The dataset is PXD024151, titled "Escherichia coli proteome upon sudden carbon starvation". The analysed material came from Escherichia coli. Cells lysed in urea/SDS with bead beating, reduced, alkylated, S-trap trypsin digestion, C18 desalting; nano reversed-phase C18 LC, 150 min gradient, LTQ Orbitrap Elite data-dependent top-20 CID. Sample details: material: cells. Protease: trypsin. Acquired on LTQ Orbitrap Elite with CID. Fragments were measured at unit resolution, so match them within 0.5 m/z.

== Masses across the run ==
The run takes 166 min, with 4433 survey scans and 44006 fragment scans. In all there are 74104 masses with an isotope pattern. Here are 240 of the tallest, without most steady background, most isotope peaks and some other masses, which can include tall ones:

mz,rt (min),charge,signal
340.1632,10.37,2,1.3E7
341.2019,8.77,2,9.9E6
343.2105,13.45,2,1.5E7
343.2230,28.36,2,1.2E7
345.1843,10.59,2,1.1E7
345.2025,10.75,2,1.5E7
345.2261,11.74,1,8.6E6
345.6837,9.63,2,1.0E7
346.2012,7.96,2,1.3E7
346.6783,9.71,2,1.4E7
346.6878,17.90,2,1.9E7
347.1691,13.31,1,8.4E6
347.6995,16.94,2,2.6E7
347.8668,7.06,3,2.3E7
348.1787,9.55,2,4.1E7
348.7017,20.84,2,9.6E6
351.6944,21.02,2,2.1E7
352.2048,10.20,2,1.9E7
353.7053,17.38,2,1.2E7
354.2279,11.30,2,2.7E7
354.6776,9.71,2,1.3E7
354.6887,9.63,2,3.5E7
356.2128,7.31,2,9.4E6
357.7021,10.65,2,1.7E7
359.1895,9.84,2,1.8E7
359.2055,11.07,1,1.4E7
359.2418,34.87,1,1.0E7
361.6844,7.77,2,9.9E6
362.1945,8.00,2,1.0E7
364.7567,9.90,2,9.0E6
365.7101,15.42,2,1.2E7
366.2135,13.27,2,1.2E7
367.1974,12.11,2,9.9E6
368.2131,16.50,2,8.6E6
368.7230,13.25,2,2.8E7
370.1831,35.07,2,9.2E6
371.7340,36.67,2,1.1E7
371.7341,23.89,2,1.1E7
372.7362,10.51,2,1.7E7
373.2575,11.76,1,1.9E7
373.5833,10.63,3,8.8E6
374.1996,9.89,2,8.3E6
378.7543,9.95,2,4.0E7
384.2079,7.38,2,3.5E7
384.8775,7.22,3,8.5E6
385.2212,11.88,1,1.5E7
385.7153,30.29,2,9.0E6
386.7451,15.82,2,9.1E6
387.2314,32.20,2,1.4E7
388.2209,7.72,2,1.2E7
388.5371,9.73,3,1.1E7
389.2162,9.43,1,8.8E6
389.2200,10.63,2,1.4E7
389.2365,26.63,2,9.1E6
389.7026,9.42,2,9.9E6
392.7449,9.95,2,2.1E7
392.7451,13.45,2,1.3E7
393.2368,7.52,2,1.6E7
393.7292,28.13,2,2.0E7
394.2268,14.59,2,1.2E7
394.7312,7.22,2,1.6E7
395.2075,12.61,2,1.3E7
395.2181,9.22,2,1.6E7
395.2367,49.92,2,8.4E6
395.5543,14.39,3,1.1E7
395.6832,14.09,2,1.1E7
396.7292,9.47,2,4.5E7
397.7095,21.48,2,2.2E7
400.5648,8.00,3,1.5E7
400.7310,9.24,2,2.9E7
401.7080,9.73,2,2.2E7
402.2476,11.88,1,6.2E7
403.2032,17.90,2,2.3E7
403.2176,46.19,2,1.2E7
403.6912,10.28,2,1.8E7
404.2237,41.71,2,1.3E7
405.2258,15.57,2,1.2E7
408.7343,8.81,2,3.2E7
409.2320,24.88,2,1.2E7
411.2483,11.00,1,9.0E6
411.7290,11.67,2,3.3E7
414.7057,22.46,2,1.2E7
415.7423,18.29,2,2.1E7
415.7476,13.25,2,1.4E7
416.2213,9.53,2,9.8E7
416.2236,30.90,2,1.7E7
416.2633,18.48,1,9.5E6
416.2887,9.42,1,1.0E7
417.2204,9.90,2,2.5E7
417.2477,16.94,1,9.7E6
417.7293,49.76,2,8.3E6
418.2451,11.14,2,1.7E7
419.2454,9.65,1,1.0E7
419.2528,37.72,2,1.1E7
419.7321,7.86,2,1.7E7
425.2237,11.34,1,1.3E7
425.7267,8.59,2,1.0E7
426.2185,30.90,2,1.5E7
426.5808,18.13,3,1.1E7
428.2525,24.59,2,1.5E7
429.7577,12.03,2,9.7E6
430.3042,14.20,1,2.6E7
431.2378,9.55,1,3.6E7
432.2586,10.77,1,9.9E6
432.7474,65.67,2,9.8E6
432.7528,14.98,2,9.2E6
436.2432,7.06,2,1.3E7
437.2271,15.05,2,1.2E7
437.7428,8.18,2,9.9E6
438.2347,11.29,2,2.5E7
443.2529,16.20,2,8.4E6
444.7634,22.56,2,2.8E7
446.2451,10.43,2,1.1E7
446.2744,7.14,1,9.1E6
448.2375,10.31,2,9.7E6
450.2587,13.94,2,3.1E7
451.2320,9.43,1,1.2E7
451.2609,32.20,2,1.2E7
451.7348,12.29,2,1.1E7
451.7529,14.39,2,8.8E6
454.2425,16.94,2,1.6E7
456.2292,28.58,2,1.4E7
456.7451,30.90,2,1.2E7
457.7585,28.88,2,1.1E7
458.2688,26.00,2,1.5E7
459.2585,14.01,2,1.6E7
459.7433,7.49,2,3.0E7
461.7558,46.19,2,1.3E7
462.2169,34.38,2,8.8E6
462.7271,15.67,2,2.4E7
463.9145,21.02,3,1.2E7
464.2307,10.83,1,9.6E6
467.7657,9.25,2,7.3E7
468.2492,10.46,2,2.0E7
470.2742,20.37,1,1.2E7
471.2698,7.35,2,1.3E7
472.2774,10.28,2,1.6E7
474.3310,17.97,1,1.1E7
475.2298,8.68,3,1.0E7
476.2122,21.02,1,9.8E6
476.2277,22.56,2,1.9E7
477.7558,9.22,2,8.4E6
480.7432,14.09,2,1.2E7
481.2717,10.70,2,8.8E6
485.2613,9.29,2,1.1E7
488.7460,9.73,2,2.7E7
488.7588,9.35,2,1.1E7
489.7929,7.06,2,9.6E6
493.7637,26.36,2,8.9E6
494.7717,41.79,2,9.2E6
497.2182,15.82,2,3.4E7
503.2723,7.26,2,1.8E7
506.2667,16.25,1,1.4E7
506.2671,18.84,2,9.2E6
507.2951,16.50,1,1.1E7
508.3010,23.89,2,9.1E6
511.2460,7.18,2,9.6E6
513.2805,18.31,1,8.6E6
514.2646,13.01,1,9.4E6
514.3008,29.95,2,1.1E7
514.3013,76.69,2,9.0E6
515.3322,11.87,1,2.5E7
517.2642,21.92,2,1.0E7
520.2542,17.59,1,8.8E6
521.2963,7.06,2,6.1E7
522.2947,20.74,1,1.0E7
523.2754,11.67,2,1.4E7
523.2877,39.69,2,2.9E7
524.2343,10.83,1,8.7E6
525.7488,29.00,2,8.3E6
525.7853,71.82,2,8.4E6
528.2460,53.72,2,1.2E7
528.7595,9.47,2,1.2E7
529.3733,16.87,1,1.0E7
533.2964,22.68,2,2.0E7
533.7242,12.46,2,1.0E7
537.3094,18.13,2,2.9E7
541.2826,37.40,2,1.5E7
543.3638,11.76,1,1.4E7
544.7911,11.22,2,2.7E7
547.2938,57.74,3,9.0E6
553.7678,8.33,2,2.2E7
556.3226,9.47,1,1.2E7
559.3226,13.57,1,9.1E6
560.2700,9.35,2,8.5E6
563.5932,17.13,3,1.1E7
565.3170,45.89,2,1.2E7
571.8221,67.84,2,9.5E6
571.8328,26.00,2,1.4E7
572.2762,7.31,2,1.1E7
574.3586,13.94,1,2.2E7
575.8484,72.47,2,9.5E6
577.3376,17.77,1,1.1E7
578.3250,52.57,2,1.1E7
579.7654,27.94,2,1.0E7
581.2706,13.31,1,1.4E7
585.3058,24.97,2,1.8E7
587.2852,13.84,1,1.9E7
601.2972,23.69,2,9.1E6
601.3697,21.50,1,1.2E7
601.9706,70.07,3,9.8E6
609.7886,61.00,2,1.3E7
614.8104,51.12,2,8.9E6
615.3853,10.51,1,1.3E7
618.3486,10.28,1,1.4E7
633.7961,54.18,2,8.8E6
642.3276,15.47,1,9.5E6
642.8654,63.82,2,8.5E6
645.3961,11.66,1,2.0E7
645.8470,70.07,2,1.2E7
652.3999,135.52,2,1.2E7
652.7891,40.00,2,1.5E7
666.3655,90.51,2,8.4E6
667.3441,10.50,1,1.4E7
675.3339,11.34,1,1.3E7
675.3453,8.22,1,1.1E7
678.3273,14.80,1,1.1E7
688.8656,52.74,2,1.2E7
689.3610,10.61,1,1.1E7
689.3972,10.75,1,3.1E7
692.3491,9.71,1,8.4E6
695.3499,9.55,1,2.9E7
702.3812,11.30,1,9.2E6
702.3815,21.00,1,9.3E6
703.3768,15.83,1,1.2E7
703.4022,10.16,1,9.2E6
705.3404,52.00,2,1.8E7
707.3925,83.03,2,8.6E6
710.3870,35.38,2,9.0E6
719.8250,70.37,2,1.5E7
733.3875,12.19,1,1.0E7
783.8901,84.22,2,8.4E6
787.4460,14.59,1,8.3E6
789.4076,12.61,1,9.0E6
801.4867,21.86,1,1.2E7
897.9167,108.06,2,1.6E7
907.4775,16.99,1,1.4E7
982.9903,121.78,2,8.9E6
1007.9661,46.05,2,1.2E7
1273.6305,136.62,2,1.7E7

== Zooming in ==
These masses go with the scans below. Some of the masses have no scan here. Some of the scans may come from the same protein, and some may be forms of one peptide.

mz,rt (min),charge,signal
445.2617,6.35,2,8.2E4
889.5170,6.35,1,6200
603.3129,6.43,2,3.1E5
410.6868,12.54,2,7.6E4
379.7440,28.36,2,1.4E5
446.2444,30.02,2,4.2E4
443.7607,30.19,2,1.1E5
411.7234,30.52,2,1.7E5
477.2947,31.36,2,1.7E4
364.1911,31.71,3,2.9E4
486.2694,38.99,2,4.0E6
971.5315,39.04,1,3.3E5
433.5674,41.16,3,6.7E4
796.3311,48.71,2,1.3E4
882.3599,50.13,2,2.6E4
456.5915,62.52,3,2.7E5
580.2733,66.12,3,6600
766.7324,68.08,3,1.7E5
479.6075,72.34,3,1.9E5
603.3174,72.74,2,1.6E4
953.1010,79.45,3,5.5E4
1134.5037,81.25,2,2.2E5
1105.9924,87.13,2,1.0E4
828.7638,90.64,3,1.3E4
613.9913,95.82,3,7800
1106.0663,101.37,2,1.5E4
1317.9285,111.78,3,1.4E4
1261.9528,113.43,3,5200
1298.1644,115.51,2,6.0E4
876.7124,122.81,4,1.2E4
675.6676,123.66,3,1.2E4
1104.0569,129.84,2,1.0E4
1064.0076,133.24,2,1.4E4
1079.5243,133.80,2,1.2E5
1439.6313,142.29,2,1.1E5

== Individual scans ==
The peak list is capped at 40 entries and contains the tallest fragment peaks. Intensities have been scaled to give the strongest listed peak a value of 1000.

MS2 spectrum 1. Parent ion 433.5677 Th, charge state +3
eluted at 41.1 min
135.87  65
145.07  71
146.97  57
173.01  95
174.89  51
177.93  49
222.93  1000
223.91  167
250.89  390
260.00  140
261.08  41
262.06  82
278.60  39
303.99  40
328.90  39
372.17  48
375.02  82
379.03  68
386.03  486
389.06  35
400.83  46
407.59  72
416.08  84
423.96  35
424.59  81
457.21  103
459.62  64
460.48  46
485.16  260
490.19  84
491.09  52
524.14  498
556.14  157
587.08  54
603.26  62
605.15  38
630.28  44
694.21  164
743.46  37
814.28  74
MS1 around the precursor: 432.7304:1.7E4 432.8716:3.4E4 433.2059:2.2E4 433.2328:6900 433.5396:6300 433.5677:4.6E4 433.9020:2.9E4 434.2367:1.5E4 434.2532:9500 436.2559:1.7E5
Fragment matches:
mz,ion
174.89,y1 +R
328.90,y3 +N[Ammonia-loss]G
386.03,y4 +G
485.16,y5 +V
556.14,y6 +A
278.60,y6++
173.01,b3++ +STR
630.28,b6 +GEV
743.46,b7 +L
372.17,b7++
814.28,b8 +A
407.59,b8++
457.21,b9++ +V
Assignment: STRGEVLAVGN[Ammonia-loss]GR (prob. 70%)

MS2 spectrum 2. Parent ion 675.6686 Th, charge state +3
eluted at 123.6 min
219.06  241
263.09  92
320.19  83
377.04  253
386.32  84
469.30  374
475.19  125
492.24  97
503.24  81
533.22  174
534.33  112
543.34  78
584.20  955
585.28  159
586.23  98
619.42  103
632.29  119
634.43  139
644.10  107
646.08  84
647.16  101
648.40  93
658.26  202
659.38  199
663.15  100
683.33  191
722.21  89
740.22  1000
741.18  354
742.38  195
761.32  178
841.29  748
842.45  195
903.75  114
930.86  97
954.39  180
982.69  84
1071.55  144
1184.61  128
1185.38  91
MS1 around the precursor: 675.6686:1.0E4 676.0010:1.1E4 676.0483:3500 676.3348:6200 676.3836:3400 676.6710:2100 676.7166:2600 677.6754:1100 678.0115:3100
Fragment matches:
mz,ion
469.30,y3 +FM[Oxidation]R
584.20,y4 +D
683.33,y5 +V
740.22,y6 +G
841.29,y7 +T
954.39,y8 +L
903.75,y16++
219.06,b2 +FA
320.19,b3 +T
377.04,b4 +G
492.24,b5 +D
1071.55,b10
1184.61,b11 +L
722.21,y6-H2O
634.43,b12-H2O++
585.28,y4 isotope
741.18,y6 isotope
842.45,y7 isotope
Assignment: FATGDIDHTLLTGVDFM[Oxidation]R (prob. 99%)

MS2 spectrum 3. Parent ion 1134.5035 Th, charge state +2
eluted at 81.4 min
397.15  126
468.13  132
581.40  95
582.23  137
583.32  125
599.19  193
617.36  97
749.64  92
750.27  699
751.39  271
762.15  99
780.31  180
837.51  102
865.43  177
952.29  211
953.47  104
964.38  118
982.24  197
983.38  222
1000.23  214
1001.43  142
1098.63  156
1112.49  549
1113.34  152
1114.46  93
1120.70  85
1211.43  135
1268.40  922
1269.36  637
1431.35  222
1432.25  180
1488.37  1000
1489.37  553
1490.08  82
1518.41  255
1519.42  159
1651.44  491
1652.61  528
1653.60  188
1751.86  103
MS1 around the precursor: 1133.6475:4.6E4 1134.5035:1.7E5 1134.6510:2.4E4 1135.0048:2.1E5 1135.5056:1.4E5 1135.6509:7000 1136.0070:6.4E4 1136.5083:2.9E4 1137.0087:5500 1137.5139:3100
Fragment matches:
mz,ion
397.15,y3 +YSK
468.13,y4 +A
582.23,y5 +N
750.27,y7 +PA
865.43,y8 +D
952.29,y9 +S
1112.49,y10 +C[Carbamidomethyl]
1211.43,y11 +V
1268.40,y12 +G
1431.35,y13 +Y
1488.37,y14 +G
1651.44,y15 +Y
617.36,b6
780.31,b7 +Y
1000.23,b9 +GY
1518.41,b14
599.19,b6-H2O
762.15,b7-H2O
982.24,b9-H2O
983.38,b9-NH3
751.39,y7 isotope
953.47,y9 isotope
1001.43,b9 isotope
1113.34,y10 isotope
1269.36,y12 isotope
1432.25,y13 isotope
1489.37,y14 isotope
1519.42,b14 isotope
1652.61,y15 isotope
Assignment: TSQNSVYGYGVC[Carbamidomethyl]SDPANAYSK (prob. 99%)

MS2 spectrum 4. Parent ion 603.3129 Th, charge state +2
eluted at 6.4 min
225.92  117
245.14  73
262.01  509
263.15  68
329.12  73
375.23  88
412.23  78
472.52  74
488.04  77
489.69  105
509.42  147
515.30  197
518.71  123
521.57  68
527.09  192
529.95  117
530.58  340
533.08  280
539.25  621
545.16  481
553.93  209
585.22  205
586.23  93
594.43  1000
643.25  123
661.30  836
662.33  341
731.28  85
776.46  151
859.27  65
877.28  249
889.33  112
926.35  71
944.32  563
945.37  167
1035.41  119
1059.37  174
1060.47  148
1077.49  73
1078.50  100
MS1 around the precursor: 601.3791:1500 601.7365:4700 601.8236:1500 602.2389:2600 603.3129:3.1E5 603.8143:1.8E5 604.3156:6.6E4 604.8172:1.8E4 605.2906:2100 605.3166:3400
Fragment matches:
mz,ion
262.01,y2 +DK
533.08,y4 +RD
661.30,y5 +K
776.46,y6 +D
877.28,y7 +T
489.69,y8++ +T
1035.41,y9 +G
553.93,y10++ +A
329.12,b4
545.16,b6 +TD
944.32,b9 +KRD
1059.37,b10 +D
245.14,y2-NH3
643.25,y5-H2O
859.27,y7-H2O
412.23,b5-H2O
527.09,b6-H2O
926.35,b9-H2O
594.43,prec-H2O++
662.33,y5 isotope
945.37,b9 isotope
1060.47,b10 isotope
Assignment: VAGTTDKRDDK (prob. 99%)

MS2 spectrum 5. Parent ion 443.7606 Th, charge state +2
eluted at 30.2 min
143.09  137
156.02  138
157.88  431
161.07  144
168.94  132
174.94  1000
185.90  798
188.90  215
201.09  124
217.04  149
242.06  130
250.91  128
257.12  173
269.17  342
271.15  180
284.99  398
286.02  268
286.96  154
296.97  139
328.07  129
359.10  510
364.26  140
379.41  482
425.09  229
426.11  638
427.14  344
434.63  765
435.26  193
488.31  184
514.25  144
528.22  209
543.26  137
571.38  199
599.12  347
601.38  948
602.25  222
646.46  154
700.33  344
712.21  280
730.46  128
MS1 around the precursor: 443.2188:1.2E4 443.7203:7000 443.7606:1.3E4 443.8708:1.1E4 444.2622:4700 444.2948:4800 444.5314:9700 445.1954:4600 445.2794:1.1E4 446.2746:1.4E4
Fragment matches:
mz,ion
174.94,y1 +R
359.10,y3 +AL
488.31,y4 +E
601.38,y5 +L
379.41,y6++ +R
528.22,b4
599.12,b5 +A
712.21,b6 +L
271.15,y2-NH3
434.63,prec-H2O++
602.25,y5 isotope
Assignment: ERLEALR (prob. 99%)

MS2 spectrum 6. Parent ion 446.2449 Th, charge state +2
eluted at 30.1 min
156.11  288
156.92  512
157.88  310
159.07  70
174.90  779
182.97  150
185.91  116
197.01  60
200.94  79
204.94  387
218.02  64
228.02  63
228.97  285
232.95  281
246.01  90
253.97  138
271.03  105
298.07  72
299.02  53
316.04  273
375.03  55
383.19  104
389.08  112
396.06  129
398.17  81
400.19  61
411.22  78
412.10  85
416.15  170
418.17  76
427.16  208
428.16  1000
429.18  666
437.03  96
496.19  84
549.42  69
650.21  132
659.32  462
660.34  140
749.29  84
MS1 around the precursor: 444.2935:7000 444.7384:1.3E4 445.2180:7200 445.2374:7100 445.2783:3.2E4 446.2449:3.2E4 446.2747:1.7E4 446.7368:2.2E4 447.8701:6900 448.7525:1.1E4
Fragment matches:
mz,ion
156.11,y1 +H
383.19,y3 +VK
496.19,y4 +I
659.32,y5 +Y
232.95,b2 +TM
396.06,b3 +Y
204.94,a2
437.03,prec-H2O++
660.34,y5 isotope
Assignment: TMYIVKH (prob. 95%)

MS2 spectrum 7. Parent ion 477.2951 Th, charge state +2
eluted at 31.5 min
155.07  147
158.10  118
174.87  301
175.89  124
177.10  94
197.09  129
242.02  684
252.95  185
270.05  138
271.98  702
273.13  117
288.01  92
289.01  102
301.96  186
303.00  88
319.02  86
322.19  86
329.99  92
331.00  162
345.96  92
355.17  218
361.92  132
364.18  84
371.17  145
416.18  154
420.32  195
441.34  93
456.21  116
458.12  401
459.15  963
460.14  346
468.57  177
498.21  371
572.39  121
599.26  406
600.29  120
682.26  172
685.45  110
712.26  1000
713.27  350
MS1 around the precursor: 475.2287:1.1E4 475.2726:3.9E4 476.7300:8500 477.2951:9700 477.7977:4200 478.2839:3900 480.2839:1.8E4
Fragment matches:
mz,ion
174.87,y1 +R
271.98,y2 +P
498.21,y4 +PE
599.26,y5 +T
712.26,y6 +I
242.02,b2 +LK
355.17,b3 +I
456.21,b4 +T
682.26,b6 +PE
600.29,y5 isotope
713.27,y6 isotope
Assignment: LKITPEPR (prob. 99%)

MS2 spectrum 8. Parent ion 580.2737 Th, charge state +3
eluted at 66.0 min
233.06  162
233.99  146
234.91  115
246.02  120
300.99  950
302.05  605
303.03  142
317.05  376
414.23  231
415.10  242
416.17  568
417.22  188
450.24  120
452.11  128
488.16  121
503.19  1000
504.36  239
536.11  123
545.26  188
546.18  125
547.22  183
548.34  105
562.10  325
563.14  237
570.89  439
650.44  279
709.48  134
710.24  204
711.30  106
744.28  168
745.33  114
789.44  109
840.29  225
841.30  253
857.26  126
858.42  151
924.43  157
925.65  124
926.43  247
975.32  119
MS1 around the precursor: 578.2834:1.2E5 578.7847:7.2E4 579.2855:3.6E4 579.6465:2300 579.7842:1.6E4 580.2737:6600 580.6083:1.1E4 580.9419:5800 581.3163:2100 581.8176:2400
Fragment matches:
mz,ion
246.02,y2 +AR
317.05,y3 +A
416.17,y4 +V
503.19,y5 +S
233.06,b2 +MT
975.32,b8
488.16,b8++
545.26,b9++ +N
536.11,b9-H2O++
417.22,y4 isotope
Assignment: MTHFSQQDNFSVAAR (prob. 99%)

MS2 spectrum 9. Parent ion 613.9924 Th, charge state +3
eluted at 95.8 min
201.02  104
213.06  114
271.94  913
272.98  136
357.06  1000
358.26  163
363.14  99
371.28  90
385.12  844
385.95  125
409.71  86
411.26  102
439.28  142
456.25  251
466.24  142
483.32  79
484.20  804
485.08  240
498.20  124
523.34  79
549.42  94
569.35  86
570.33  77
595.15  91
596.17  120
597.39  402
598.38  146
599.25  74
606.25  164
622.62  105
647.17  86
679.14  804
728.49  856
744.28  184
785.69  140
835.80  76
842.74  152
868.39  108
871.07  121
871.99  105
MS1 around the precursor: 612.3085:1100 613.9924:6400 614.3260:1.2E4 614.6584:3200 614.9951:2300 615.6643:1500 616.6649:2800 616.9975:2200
Fragment matches:
mz,ion
363.14,y3 +SEK
647.17,y6 +GVK
622.62,y11++
679.14,y12++ +I
728.49,y13++ +V
842.74,y15++ +DI
871.07,y16++ +G
271.94,b3 +VGD
385.12,b4 +I
484.20,b5 +V
744.28,b7 +IF
466.24,b5-H2O
456.25,a5
597.39,b6 or b11++
385.95,b4 isotope
485.08,b5 isotope
Assignment: VGDIVIFNDGYGVKSEK (prob. 99%)

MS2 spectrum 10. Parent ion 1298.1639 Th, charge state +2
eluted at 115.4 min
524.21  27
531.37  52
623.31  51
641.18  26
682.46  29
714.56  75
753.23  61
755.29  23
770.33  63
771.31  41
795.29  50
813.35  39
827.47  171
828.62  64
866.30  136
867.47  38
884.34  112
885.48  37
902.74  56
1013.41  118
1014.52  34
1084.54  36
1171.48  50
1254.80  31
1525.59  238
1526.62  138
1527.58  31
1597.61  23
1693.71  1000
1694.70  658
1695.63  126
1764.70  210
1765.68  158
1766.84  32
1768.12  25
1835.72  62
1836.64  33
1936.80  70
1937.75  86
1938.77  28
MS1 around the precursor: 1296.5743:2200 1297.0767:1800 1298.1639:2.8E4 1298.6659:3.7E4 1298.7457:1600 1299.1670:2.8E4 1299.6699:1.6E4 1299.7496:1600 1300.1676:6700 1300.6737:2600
Fragment matches:
mz,ion
531.37,y5
770.33,y8 +PAA
827.47,y9 +G
1013.41,y10 +W
1084.54,y11 +A
1171.48,y12 +S
1525.59,y15 +PQE
1693.71,y17 +PA
1764.70,y18 +A
1835.72,y19 +A
1936.80,y20 +T
753.23,y8-NH3
641.18,b6-H2O
813.35,b8-H2O
884.34,b9-H2O
828.62,y9 isotope
885.48,b9-H2O isotope
1014.52,y10 isotope
1526.62,y15 isotope
1694.70,y17 isotope
1765.68,y18 isotope
1836.64,y19 isotope
1937.75,y20 isotope
Assignment: EDTITVTAAPAPQESAWGPAATIAAR (prob. 90%)

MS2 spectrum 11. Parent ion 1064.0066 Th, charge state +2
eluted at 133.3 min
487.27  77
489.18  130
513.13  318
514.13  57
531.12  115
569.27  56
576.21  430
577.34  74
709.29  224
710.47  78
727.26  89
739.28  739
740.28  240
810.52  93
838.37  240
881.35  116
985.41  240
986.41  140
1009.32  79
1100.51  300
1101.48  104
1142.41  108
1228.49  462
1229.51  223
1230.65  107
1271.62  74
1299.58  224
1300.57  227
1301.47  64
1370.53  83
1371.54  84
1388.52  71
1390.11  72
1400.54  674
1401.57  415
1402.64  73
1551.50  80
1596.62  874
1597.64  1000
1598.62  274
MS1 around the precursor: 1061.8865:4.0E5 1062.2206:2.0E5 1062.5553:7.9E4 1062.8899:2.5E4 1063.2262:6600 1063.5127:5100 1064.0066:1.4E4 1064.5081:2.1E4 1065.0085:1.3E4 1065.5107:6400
Fragment matches:
mz,ion
489.18,y3 +WQR
576.21,y4 +S
739.28,y5 +Y
838.37,y6 +V
985.41,y7 +F
1100.51,y8 +D
1228.49,y9 +Q
1299.58,y10 +A
1400.54,y11 +T
1596.62,y13 +PV
531.12,b5
727.26,b7 +PV
1142.41,b11
1388.52,b13 +FV
1551.50,b14 +Y
513.13,b5-H2O
709.29,b7-H2O
881.35,b9-H2O
1009.32,b10-H2O
1271.62,b12-H2O
1370.53,b13-H2O
1371.54,b13-NH3
577.34,y4 isotope
710.47,b7-H2O isotope
740.28,y5 isotope
986.41,y7 isotope
1101.48,y8 isotope
1229.51,y9 isotope
1300.57,y10 isotope
1401.57,y11 isotope
1597.64,y13 isotope
Assignment: WADGTPVTAQDFVYSWQR (prob. 99%)

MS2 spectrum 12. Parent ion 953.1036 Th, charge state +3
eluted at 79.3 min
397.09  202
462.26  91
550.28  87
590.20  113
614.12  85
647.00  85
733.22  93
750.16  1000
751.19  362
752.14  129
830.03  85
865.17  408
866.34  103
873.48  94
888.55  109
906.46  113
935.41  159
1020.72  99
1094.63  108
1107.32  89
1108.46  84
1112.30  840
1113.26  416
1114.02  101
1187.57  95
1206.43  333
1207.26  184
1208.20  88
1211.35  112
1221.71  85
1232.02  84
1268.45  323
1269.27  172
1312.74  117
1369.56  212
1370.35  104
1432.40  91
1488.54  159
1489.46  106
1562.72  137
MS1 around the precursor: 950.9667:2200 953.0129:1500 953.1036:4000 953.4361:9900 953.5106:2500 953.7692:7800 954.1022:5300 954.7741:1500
Compared with scan 3, this peptide measures about 589.30 Da heavier. The peaks in common include scan 3's y3, y7, y8, y10, y11, y12 and y14. Moved by the same mass: scan 3's b6 to 1206.43 (b11 here), b7 to 1369.56 (b12 here).
Fragment matches:
mz,ion
397.09,y3 +YSK
750.16,y7
865.17,y8 +D
1112.30,y10 +C[Carbamidomethyl]S
1211.35,y11 +V
1268.45,y12 +G
1488.54,y14 +GY
590.20,b5
906.46,b8 +TSQ
1107.32,b10 +NS
1206.43,b11 +V
1369.56,b12 +Y
873.48,b16++
1312.74,b24++
733.22,y7-NH3
751.19,y7 isotope
866.34,y8 isotope
1113.26,y10 isotope
1207.26,b11 isotope
1269.27,y12 isotope
1489.46,y14 isotope
Assignment: FAENKTSQNSVYGYGVC[Carbamidomethyl]SDPANAYSK (prob. 99%)

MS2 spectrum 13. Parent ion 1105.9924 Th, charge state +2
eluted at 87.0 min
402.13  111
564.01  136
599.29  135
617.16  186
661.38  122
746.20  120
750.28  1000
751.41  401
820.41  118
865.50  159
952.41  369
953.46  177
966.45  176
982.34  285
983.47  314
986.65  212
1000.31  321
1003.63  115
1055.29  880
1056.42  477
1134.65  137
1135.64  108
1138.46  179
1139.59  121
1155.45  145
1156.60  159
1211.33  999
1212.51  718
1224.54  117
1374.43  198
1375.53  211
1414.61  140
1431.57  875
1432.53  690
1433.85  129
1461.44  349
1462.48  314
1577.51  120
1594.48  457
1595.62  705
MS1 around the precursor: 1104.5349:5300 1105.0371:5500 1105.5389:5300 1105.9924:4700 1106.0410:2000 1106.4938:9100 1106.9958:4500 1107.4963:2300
Relative to scan 3, the neutral mass is about 57.02 Da lighter. Shared peaks include scan 3's b6, b9, y7, y8 and y9. Moved by the same mass: scan 3's b14 to 1461.44, y10 to 1055.29, y12 to 1211.33, y13 to 1374.43, y14 to 1431.57.
Fragment matches:
mz,ion
750.28,y7
865.50,y8 +D
952.41,y9 +S
1055.29,y10 +C
1211.33,y12 +GV
1374.43,y13 +Y
1431.57,y14 +G
1594.48,y15 +Y
617.16,b6
1000.31,b9 +YGY
1156.60,b11 +GV
1461.44,b14 +CSD
564.01,y5-H2O
1414.61,y14-NH3
1577.51,y15-NH3
599.29,b6-H2O
820.41,b8-NH3
982.34,b9-H2O
1138.46,b11-H2O
751.41,y7 isotope
953.46,y9 isotope
1056.42,y10 isotope
1139.59,b11-H2O isotope
1212.51,y12 isotope
1375.53,y13 isotope
1432.53,y14 isotope
1462.48,b14 isotope
Assignment: TSQNSVYGYGVCSDPANAYSK (prob. 90%)

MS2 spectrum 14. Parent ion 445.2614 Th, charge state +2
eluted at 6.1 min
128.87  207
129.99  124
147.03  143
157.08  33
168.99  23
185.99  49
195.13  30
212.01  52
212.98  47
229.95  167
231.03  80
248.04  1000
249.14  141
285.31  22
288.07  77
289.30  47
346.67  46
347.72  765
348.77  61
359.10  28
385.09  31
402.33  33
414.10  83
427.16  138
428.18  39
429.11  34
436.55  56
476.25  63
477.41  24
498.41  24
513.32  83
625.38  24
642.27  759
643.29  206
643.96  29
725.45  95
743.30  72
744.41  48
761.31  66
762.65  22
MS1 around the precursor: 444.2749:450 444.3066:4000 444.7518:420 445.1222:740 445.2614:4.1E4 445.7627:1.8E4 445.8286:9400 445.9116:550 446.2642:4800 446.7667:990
Fragment matches:
mz,ion
147.03,y1 +K
248.04,y2 +T
476.25,y4 +VE
414.10,b3 +RKE
513.32,b4 +V
642.27,b5 +E
743.30,b6 +T
359.10,y3-H2O
725.45,b6-H2O
477.41,y4 isotope
643.29,b5 isotope
Assignment: RKEVETK (prob. 99%)

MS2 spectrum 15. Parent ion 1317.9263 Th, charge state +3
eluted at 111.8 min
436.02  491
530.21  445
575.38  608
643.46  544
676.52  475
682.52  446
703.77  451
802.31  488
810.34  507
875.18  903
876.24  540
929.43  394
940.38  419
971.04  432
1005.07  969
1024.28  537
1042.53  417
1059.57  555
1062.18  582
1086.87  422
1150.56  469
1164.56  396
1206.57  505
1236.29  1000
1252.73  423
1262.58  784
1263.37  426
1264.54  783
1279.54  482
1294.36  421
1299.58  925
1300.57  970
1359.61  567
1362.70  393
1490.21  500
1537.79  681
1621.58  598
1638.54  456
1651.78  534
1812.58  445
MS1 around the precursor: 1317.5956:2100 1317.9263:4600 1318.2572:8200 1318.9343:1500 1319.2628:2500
Fragment matches:
mz,ion
575.38,y5
676.52,y6 +T
1005.07,y19++
1086.87,y20++ +Y
643.46,b6
1059.57,b10
1279.54,b12 +GY
1638.54,b30++
Assignment: GETQINSDLTGYGQWEYNFQGNNSEGADAQTGNKTR selected as M+1 (prob. 75%)

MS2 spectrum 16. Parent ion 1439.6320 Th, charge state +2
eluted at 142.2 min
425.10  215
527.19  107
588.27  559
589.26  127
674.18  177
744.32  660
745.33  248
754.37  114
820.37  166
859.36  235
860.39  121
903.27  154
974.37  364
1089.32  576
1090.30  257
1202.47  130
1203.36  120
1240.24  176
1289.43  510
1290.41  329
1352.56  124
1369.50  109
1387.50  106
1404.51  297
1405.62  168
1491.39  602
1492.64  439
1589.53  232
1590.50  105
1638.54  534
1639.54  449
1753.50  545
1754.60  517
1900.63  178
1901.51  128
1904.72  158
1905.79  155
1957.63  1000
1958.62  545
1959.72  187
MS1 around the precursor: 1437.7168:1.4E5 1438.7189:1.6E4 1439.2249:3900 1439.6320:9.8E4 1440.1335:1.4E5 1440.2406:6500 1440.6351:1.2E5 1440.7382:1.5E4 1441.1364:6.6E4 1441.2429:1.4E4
Fragment matches:
mz,ion
425.10,y3 +SYR
588.27,y4 +Y
744.32,y6 +GV
859.36,y7 +D
974.37,y8 +D
1089.32,y9 +D
1202.47,y10 +L
1289.43,y11 +S
1404.51,y12 +D
1491.39,y13 +S
1638.54,y14 +F
1753.50,y15 +D
1900.63,y16 +F
1957.63,y17 +G
820.37,b8
1240.24,b12
1387.50,b13 +F
1589.53,b15 +SD
1904.72,b18 +SLD
527.19,b6-H2O
674.18,b7-H2O
903.27,b9-H2O
1369.50,b13-H2O
589.26,y4 isotope
745.33,y6 isotope
860.39,y7 isotope
1090.30,y9 isotope
1203.36,y10 isotope
1290.41,y11 isotope
1405.62,y12 isotope
1590.50,b15 isotope
1639.54,y14 isotope
1754.60,y15 isotope
1901.51,y16 isotope
1905.79,b18 isotope
1958.62,y17 isotope
Assignment: AGTDSLFQTGFDFSDSLDDDGVYSYR (prob. 99%)

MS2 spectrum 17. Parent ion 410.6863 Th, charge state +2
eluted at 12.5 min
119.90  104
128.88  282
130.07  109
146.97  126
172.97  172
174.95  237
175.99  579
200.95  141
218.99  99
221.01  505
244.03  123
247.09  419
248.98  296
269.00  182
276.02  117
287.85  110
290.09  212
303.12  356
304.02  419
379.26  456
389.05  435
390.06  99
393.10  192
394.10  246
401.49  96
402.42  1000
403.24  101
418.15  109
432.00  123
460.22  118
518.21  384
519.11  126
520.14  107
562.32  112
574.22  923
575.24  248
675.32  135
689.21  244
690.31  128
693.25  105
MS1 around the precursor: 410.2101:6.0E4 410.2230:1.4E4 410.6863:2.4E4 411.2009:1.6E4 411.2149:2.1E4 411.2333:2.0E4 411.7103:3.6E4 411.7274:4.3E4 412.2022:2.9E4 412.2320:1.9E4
Fragment matches:
mz,ion
174.95,y1 +R
290.09,y2 +D
389.05,y3 +V
460.22,y4 +A
574.22,y5 +N
287.85,y5++
689.21,y6 +D
247.09,b2 +MD
432.00,b4 +NA
218.99,a2
401.49,prec-H2O++
402.42,prec-NH3++
390.06,y3 isotope
575.24,y5 isotope
690.31,y6 isotope
Assignment: MDNAVDR (prob. 99%)

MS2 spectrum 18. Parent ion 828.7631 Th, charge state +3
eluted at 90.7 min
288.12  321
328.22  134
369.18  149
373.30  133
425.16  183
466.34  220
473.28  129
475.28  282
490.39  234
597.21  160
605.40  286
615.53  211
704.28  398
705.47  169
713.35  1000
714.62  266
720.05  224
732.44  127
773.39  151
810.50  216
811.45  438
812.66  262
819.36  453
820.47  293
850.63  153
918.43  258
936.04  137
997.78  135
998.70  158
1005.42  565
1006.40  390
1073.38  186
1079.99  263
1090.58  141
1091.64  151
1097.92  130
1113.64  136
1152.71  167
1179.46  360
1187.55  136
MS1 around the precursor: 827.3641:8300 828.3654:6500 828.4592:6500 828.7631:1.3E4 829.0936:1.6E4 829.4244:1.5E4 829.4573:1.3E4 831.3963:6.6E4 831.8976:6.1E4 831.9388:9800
Fragment matches:
mz,ion
475.28,y4
704.28,y6 +TQ
819.36,y7 +D
918.43,y8 +V
1005.42,y9 +S
1152.71,y10 +F
997.78,y17++
490.39,b4
605.40,b5 +D
425.16,b7++ +DE
1090.58,b9 +KL
373.30,b3-H2O
473.28,b4-NH3
705.47,y6 isotope
820.47,y7 isotope
1006.40,y9 isotope
Assignment: KYVVDDEKLQNFSVDTQLQSK (prob. 99%)

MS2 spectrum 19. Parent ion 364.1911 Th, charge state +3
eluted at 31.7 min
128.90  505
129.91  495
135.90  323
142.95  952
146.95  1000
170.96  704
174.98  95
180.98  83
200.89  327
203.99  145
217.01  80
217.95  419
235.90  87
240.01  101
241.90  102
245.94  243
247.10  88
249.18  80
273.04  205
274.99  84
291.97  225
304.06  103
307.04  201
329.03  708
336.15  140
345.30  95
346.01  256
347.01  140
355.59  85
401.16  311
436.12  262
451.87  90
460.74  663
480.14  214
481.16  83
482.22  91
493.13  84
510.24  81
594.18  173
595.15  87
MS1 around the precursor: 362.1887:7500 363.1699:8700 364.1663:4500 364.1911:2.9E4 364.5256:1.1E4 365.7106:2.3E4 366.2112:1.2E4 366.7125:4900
Fragment matches:
mz,ion
174.98,y1 +R
304.06,y2 +E
401.16,y3 +P
460.74,y7++
510.24,y8++ +V
170.96,b2 +AV
142.95,a2
Assignment: AVEKFDPER (prob. 99%)

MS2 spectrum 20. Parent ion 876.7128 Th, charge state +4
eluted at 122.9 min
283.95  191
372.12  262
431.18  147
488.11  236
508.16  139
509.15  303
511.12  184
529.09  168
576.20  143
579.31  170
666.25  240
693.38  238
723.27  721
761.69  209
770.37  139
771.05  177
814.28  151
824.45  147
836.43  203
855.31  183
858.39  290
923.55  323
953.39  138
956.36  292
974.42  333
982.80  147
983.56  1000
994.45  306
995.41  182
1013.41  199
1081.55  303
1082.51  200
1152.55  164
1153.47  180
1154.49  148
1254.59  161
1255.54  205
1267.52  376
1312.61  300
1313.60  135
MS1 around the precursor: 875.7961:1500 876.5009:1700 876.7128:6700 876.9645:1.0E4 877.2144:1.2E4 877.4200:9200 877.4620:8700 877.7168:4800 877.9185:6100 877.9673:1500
Fragment matches:
mz,ion
372.12,y3 +QPK
509.15,y4 +H
693.38,y6 +AL
824.45,y7 +M
953.39,y8 +E
1082.51,y9 +E
1153.47,y10 +A
1254.59,y11 +T
529.09,b6
974.42,b10
1312.61,b13 +PIQ
511.12,b6-H2O
855.31,b9-H2O
956.36,b10-H2O
770.37,b15++ or y14++
982.80,y18++ or b19++
1154.49,y10 isotope
1313.60,b13 isotope
Assignment: [Gln->pyro-Glu]-QSATGTKTDTPIQKVPQSISVVTAEEMALHQPK (prob. 90%)

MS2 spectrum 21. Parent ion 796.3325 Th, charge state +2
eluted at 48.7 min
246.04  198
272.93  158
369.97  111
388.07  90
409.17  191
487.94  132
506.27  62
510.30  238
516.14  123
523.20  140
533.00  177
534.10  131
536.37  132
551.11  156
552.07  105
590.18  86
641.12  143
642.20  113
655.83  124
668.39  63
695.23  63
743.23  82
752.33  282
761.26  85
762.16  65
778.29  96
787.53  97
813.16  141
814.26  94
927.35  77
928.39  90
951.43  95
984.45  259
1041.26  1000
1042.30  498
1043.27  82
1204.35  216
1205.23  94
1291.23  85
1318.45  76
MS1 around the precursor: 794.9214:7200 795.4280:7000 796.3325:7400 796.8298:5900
Fragment matches:
mz,ion
246.04,y2 +AR
409.17,y3 +Y
510.30,y4 +T
641.12,y5 +M
813.16,y7 +GD
927.35,y8 +N
984.45,y9 +G
1041.26,y10 +G
1204.35,y11 +Y
1291.23,y12 +S
388.07,b4
551.11,b5 +Y
951.43,b10
369.97,b4-H2O
533.00,b5-H2O
590.18,b6-H2O
761.26,b8-H2O
272.93,a3
523.20,a5
1318.45,a13
787.53,prec-H2O++
814.26,y7 isotope
1042.30,y10 isotope
1205.23,y11 isotope
Assignment: GENSYGGNGDMTYAR (prob. 99%)

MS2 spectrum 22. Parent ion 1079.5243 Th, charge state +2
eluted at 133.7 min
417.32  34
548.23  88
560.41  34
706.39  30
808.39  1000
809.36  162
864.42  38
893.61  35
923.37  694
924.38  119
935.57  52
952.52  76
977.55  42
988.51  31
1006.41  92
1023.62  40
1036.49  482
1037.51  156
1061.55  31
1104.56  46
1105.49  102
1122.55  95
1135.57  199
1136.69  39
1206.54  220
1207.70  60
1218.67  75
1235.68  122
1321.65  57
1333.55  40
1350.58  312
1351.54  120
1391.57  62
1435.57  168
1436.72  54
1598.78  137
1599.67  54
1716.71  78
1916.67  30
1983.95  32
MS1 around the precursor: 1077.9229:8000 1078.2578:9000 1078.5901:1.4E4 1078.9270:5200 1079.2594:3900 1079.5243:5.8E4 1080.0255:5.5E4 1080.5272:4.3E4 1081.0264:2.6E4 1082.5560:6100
Fragment matches:
mz,ion
417.32,y3 +LER
548.23,y4 +M
808.39,y6 +PY
923.37,y7 +D
1036.49,y8 +I
1135.57,y9 +V
1206.54,y10 +A
1321.65,y11 +D
1435.57,y12 +N
1598.78,y13 +Y
560.41,b5
952.52,b8 +YND
1122.55,b10 +AV
1235.68,b11 +I
1350.58,b12 +D
1983.95,b17
864.42,y14-H2O++
706.39,b6-NH3
935.57,b8-NH3
1006.41,b9-NH3
1104.56,b10-H2O
1105.49,b10-NH3
1218.67,b11-NH3
1333.55,b12-NH3
1037.51,y8 isotope
1136.69,y9 isotope
1207.70,y10 isotope
1351.54,b12 isotope
1436.72,y12 isotope
1599.67,y13 isotope
Assignment: LQGNFYNDAVIDPYMLER (prob. 99%)

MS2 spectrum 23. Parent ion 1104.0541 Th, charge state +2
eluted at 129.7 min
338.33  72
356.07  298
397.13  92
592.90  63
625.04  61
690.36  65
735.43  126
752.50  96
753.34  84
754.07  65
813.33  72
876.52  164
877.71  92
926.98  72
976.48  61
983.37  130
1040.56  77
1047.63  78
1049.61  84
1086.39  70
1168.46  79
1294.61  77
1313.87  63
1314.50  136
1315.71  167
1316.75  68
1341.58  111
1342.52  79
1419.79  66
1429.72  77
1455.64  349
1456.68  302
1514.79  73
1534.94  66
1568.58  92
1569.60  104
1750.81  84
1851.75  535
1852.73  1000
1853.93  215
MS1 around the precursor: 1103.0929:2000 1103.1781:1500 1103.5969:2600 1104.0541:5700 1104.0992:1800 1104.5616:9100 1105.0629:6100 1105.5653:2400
Fragment matches:
mz,ion
690.36,y6
876.52,y8 +SV
1341.58,y12
1455.64,y13 +N
1568.58,y14 +I
1851.75,y16 +PW
983.37,y17++ +I
356.07,b3 +NQI
752.50,b6 +PWI
1168.46,b10
338.33,b3-H2O
735.43,b6-NH3
1314.50,b11-NH3
877.71,y8 isotope
1342.52,y12 isotope
1456.68,y13 isotope
1569.60,y14 isotope
Assignment: NQIPWINSTNYSVEEIATK (prob. 99%)

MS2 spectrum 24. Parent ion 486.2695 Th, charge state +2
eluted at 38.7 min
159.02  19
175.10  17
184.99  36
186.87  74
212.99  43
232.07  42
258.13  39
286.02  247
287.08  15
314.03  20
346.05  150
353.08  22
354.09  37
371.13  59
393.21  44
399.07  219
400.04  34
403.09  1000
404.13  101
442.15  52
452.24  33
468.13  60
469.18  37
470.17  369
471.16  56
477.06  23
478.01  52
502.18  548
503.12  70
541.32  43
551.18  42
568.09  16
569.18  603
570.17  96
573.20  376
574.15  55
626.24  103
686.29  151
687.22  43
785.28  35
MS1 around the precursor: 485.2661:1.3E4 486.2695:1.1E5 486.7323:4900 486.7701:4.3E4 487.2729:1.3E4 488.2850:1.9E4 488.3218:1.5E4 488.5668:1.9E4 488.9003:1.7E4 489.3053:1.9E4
Fragment matches:
mz,ion
175.10,y1 +R
232.07,y2 +G
346.05,y3 +N
403.09,y4 +G
502.18,y5 +V
573.20,y6 +A
686.29,y7 +L
785.28,y8 +V
393.21,y8++
186.87,b2 +GE
286.02,b3 +V
399.07,b4 +L
470.17,b5 +A
569.18,b6 +V
626.24,b7 +G
452.24,b5-H2O
551.18,b6-H2O
159.02,a2
258.13,a3
371.13,a4
442.15,a5
541.32,a6
400.04,b4 isotope
404.13,y4 isotope
471.16,b5 isotope
503.12,y5 isotope
570.17,b6 isotope
574.15,y6 isotope
687.22,y7 isotope
Assignment: GEVLAVGNGR (prob. 99%)

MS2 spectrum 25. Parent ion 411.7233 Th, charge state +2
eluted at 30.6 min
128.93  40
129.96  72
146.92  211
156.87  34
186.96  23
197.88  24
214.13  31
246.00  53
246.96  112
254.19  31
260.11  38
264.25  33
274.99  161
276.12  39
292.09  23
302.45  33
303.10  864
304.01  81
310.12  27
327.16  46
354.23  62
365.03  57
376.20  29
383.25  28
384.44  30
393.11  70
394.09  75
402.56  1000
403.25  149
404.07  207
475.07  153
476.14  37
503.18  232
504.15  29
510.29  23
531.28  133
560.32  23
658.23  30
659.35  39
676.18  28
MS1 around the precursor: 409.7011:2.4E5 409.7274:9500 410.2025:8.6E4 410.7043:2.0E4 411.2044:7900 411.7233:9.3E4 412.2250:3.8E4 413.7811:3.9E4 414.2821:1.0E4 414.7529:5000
Fragment matches:
mz,ion
146.92,y1 +K
246.00,y2 +V
303.10,y3 +G
531.28,y5 +EV
292.09,b2 +QY
128.93,y1-H2O
129.96,y1-NH3
274.99,b2-NH3
404.07,b3-NH3
503.18,b4-NH3
658.23,b6-H2O
659.35,b6-NH3
393.11,a3
402.56,prec-H2O++
504.15,b4-NH3 isotope
Assignment: QYEVGVK (prob. 99%)

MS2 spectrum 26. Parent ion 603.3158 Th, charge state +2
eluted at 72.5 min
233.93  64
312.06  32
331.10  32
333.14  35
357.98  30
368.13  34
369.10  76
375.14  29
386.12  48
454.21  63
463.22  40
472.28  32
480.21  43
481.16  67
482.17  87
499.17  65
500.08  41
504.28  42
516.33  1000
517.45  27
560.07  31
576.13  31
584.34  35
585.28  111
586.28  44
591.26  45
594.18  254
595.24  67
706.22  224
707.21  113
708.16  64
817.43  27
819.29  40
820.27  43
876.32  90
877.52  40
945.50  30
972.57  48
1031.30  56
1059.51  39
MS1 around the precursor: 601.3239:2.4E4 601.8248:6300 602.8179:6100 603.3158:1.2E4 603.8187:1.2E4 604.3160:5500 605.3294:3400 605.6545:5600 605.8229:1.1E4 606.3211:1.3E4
Fragment matches:
mz,ion
233.93,y2 +SK
333.14,y3 +V
480.21,y4 +M[Oxidation]
820.27,y7 +LLN
516.33,y10++ +PGG
386.12,b5
499.17,b6 +L
972.57,b10
1059.51,b11 +S
463.22,y4-NH3
576.13,y5-H2O
368.13,b5-H2O
481.16,b6-H2O
482.17,b6-NH3
357.98,a5
584.34,a7
Assignment: SSPGGLLNM[Oxidation]VSK (prob. 99%)

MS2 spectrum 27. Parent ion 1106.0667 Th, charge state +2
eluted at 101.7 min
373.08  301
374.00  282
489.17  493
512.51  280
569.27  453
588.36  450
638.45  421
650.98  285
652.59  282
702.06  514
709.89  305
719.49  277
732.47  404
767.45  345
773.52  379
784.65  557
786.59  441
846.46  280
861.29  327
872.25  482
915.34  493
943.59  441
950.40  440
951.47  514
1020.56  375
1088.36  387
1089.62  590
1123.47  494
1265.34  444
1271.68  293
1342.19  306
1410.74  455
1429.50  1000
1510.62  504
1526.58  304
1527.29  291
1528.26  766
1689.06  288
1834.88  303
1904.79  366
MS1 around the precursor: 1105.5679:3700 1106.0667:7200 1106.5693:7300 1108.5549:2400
Fragment matches: nothing assigned
Assignment: unidentified

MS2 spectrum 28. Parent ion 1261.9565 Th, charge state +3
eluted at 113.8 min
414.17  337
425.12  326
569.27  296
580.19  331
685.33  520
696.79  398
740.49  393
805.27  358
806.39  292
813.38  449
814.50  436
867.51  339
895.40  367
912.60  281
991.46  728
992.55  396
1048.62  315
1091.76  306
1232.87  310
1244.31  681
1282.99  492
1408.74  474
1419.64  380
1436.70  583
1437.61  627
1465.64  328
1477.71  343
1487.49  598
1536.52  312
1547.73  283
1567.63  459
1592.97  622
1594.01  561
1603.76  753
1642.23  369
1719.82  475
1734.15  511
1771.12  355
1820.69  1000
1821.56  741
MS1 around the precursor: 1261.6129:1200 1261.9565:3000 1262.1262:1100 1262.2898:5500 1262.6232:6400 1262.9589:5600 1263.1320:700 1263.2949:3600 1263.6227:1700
Fragment matches:
mz,ion
740.49,y7
1232.87,y22++
1436.70,y26++
991.46,y27+++ +V
1592.97,y29++ +NV
1642.23,y30++ +V
414.17,b5
813.38,b9
912.60,b10 +V
1437.61,b27++
1465.64,b28++ +G
1771.12,b34++
Assignment: AALSASVNVVGSYTYTDAEYTTDTTYKGNTPAQVPK (prob. 90%)

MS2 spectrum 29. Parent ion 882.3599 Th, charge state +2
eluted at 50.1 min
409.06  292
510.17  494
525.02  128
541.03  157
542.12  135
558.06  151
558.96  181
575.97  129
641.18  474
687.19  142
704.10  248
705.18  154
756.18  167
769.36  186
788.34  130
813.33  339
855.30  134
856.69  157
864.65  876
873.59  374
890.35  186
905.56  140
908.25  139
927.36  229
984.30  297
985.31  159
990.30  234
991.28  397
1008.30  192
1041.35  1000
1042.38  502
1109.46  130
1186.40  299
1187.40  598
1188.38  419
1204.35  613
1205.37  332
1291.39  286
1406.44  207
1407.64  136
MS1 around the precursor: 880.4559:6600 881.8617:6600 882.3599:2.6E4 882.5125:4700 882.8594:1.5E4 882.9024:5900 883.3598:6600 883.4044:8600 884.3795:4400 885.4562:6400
Fragment matches:
mz,ion
409.06,y3 +YAR
510.17,y4 +T
641.18,y5 +M
756.18,y6 +D
813.33,y7 +G
927.36,y8 +N
984.30,y9 +G
1041.35,y10 +G
1204.35,y11 +Y
1291.39,y12 +S
558.96,b6
1186.40,y11-H2O
1187.40,y11-NH3
541.03,b6-H2O
704.10,b7-H2O
990.30,b11-NH3
873.59,prec-NH3++
985.31,y9 isotope
1042.38,y10 isotope
1188.38,y11-NH3 isotope
1205.37,y11 isotope
Assignment: GNGENSYGGNGDMTYAR selected as M+1 (prob. 55%); else GN[Deamidated]GENSYGGNGDMTYAR (prob. 25%); else GNGEN[Deamidated]SYGGNGDMTYAR (prob. 5%)

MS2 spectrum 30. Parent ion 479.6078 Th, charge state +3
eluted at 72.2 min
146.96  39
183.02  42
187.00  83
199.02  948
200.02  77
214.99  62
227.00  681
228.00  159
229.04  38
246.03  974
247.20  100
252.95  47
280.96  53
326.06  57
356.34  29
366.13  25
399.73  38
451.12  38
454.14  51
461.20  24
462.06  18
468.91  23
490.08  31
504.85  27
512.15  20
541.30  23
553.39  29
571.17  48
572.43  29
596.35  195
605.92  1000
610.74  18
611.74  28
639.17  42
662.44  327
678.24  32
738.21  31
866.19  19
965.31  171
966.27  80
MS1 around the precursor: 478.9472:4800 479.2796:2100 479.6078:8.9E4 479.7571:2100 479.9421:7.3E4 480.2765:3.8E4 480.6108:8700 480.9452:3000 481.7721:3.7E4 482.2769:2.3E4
Fragment matches:
mz,ion
146.96,y1 +K
246.03,y2 +V
571.17,y5 +PLD
399.73,y7++ +VK
541.30,y10++ +N[Ammonia-loss]GE
605.92,y11++ +E
662.44,y12++ +L
227.00,b2 +IL
639.17,b6
738.21,b7 +V
596.35,b11++
199.02,a2
Assignment: ILEN[Ammonia-loss]GEVKPLDVK (prob. 70%)

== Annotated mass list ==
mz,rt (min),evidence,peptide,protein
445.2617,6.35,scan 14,RKEVETK,groES
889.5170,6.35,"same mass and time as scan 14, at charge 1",RKEVETK,groES
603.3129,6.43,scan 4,VAGTTDKRDDK,fhuA
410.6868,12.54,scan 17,MDNAVDR,ppsR
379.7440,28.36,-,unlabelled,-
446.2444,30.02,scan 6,TMYIVKH,mppA
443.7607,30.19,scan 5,ERLEALR,gltX
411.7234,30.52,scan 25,QYEVGVK,fhuA
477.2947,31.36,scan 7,LKITPEPR,yqgE
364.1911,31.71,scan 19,AVEKFDPER,rpoS
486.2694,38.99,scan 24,GEVLAVGNGR,groES
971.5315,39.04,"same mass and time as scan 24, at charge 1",GEVLAVGNGR,groES
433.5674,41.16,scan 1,STRGEVLAVGN[Ammonia-loss]GR (uncertain),"groES, if the peptide is right"
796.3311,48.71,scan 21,GENSYGGNGDMTYAR,ompF
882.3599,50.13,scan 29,GNGENSYGGNGDMTYAR selected as M+1 (modification uncertain),ompF
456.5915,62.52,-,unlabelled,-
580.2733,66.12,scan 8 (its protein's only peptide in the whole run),MTHFSQQDNFSVAAR,dmsD (rests on one peptide)
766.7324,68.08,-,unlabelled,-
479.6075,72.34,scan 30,ILEN[Ammonia-loss]GEVKPLDVK (uncertain),"groES, if the peptide is right"
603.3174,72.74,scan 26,SSPGGLLNM[Oxidation]VSK,fhuA
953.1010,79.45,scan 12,FAENKTSQNSVYGYGVC[Carbamidomethyl]SDPANAYSK,fhuA
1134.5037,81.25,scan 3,TSQNSVYGYGVC[Carbamidomethyl]SDPANAYSK,fhuA
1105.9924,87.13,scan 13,TSQNSVYGYGVCSDPANAYSK,fhuA
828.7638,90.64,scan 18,KYVVDDEKLQNFSVDTQLQSK,fhuA
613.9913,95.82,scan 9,VGDIVIFNDGYGVKSEK,groES
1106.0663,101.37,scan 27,unlabelled,-
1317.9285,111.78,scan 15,GETQINSDLTGYGQWEYNFQGNNSEGADAQTGNKTR selected as M+1 (uncertain),"ompF, if the peptide is right"
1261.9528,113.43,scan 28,AALSASVNVVGSYTYTDAEYTTDTTYKGNTPAQVPK,fhuA
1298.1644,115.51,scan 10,EDTITVTAAPAPQESAWGPAATIAAR,fhuA
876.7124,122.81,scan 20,[Gln->pyro-Glu]-QSATGTKTDTPIQKVPQSISVVTAEEMALHQPK,fhuA
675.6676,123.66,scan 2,FATGDIDHTLLTGVDFM[Oxidation]R,fhuA
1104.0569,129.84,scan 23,NQIPWINSTNYSVEEIATK,ppsR
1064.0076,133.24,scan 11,WADGTPVTAQDFVYSWQR,mppA
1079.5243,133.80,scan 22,LQGNFYNDAVIDPYMLER,fhuA
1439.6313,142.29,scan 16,AGTDSLFQTGFDFSDSLDDDGVYSYR,fhuA

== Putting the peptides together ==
- Scans 2, 3, 4, 10, 12, 13, 16, 18, 20, 22, 25, 26 and 28: 12 peptides of Ferrichrome outer membrane transporter/phage receptor (fhuA, P06971). These scans cover residues 39-97, 144-161, 176-187, 201-226, 335-360, 377-415, 497-507, 553-559 and 609-644 of its 747 residues.
- Scans 6 and 11: 2 peptides of Periplasmic murein peptide-binding protein MppA (mppA, P77348). These scans cover residues 104-121 and 531-537 of its 537 residues.
- Scans 9, 14 and 24: 3 peptides of Co-chaperonin GroES (groES, P0A6G1). These scans cover residues 14-20, 38-47 and 61-77 of its 97 residues. Scans 1 and 30 may belong here too.
- Scans 17 and 23: 2 peptides of Phosphoenolpyruvate synthase regulatory protein (ppsR, P0A8A6). These scans cover residues 1-7 and 247-265 of its 277 residues.
- Scans 21 and 29: 2 peptides of Outer membrane porin F (ompF, P02931). These scans cover residues 48-64 of its 362 residues. Scan 15 may belong here too.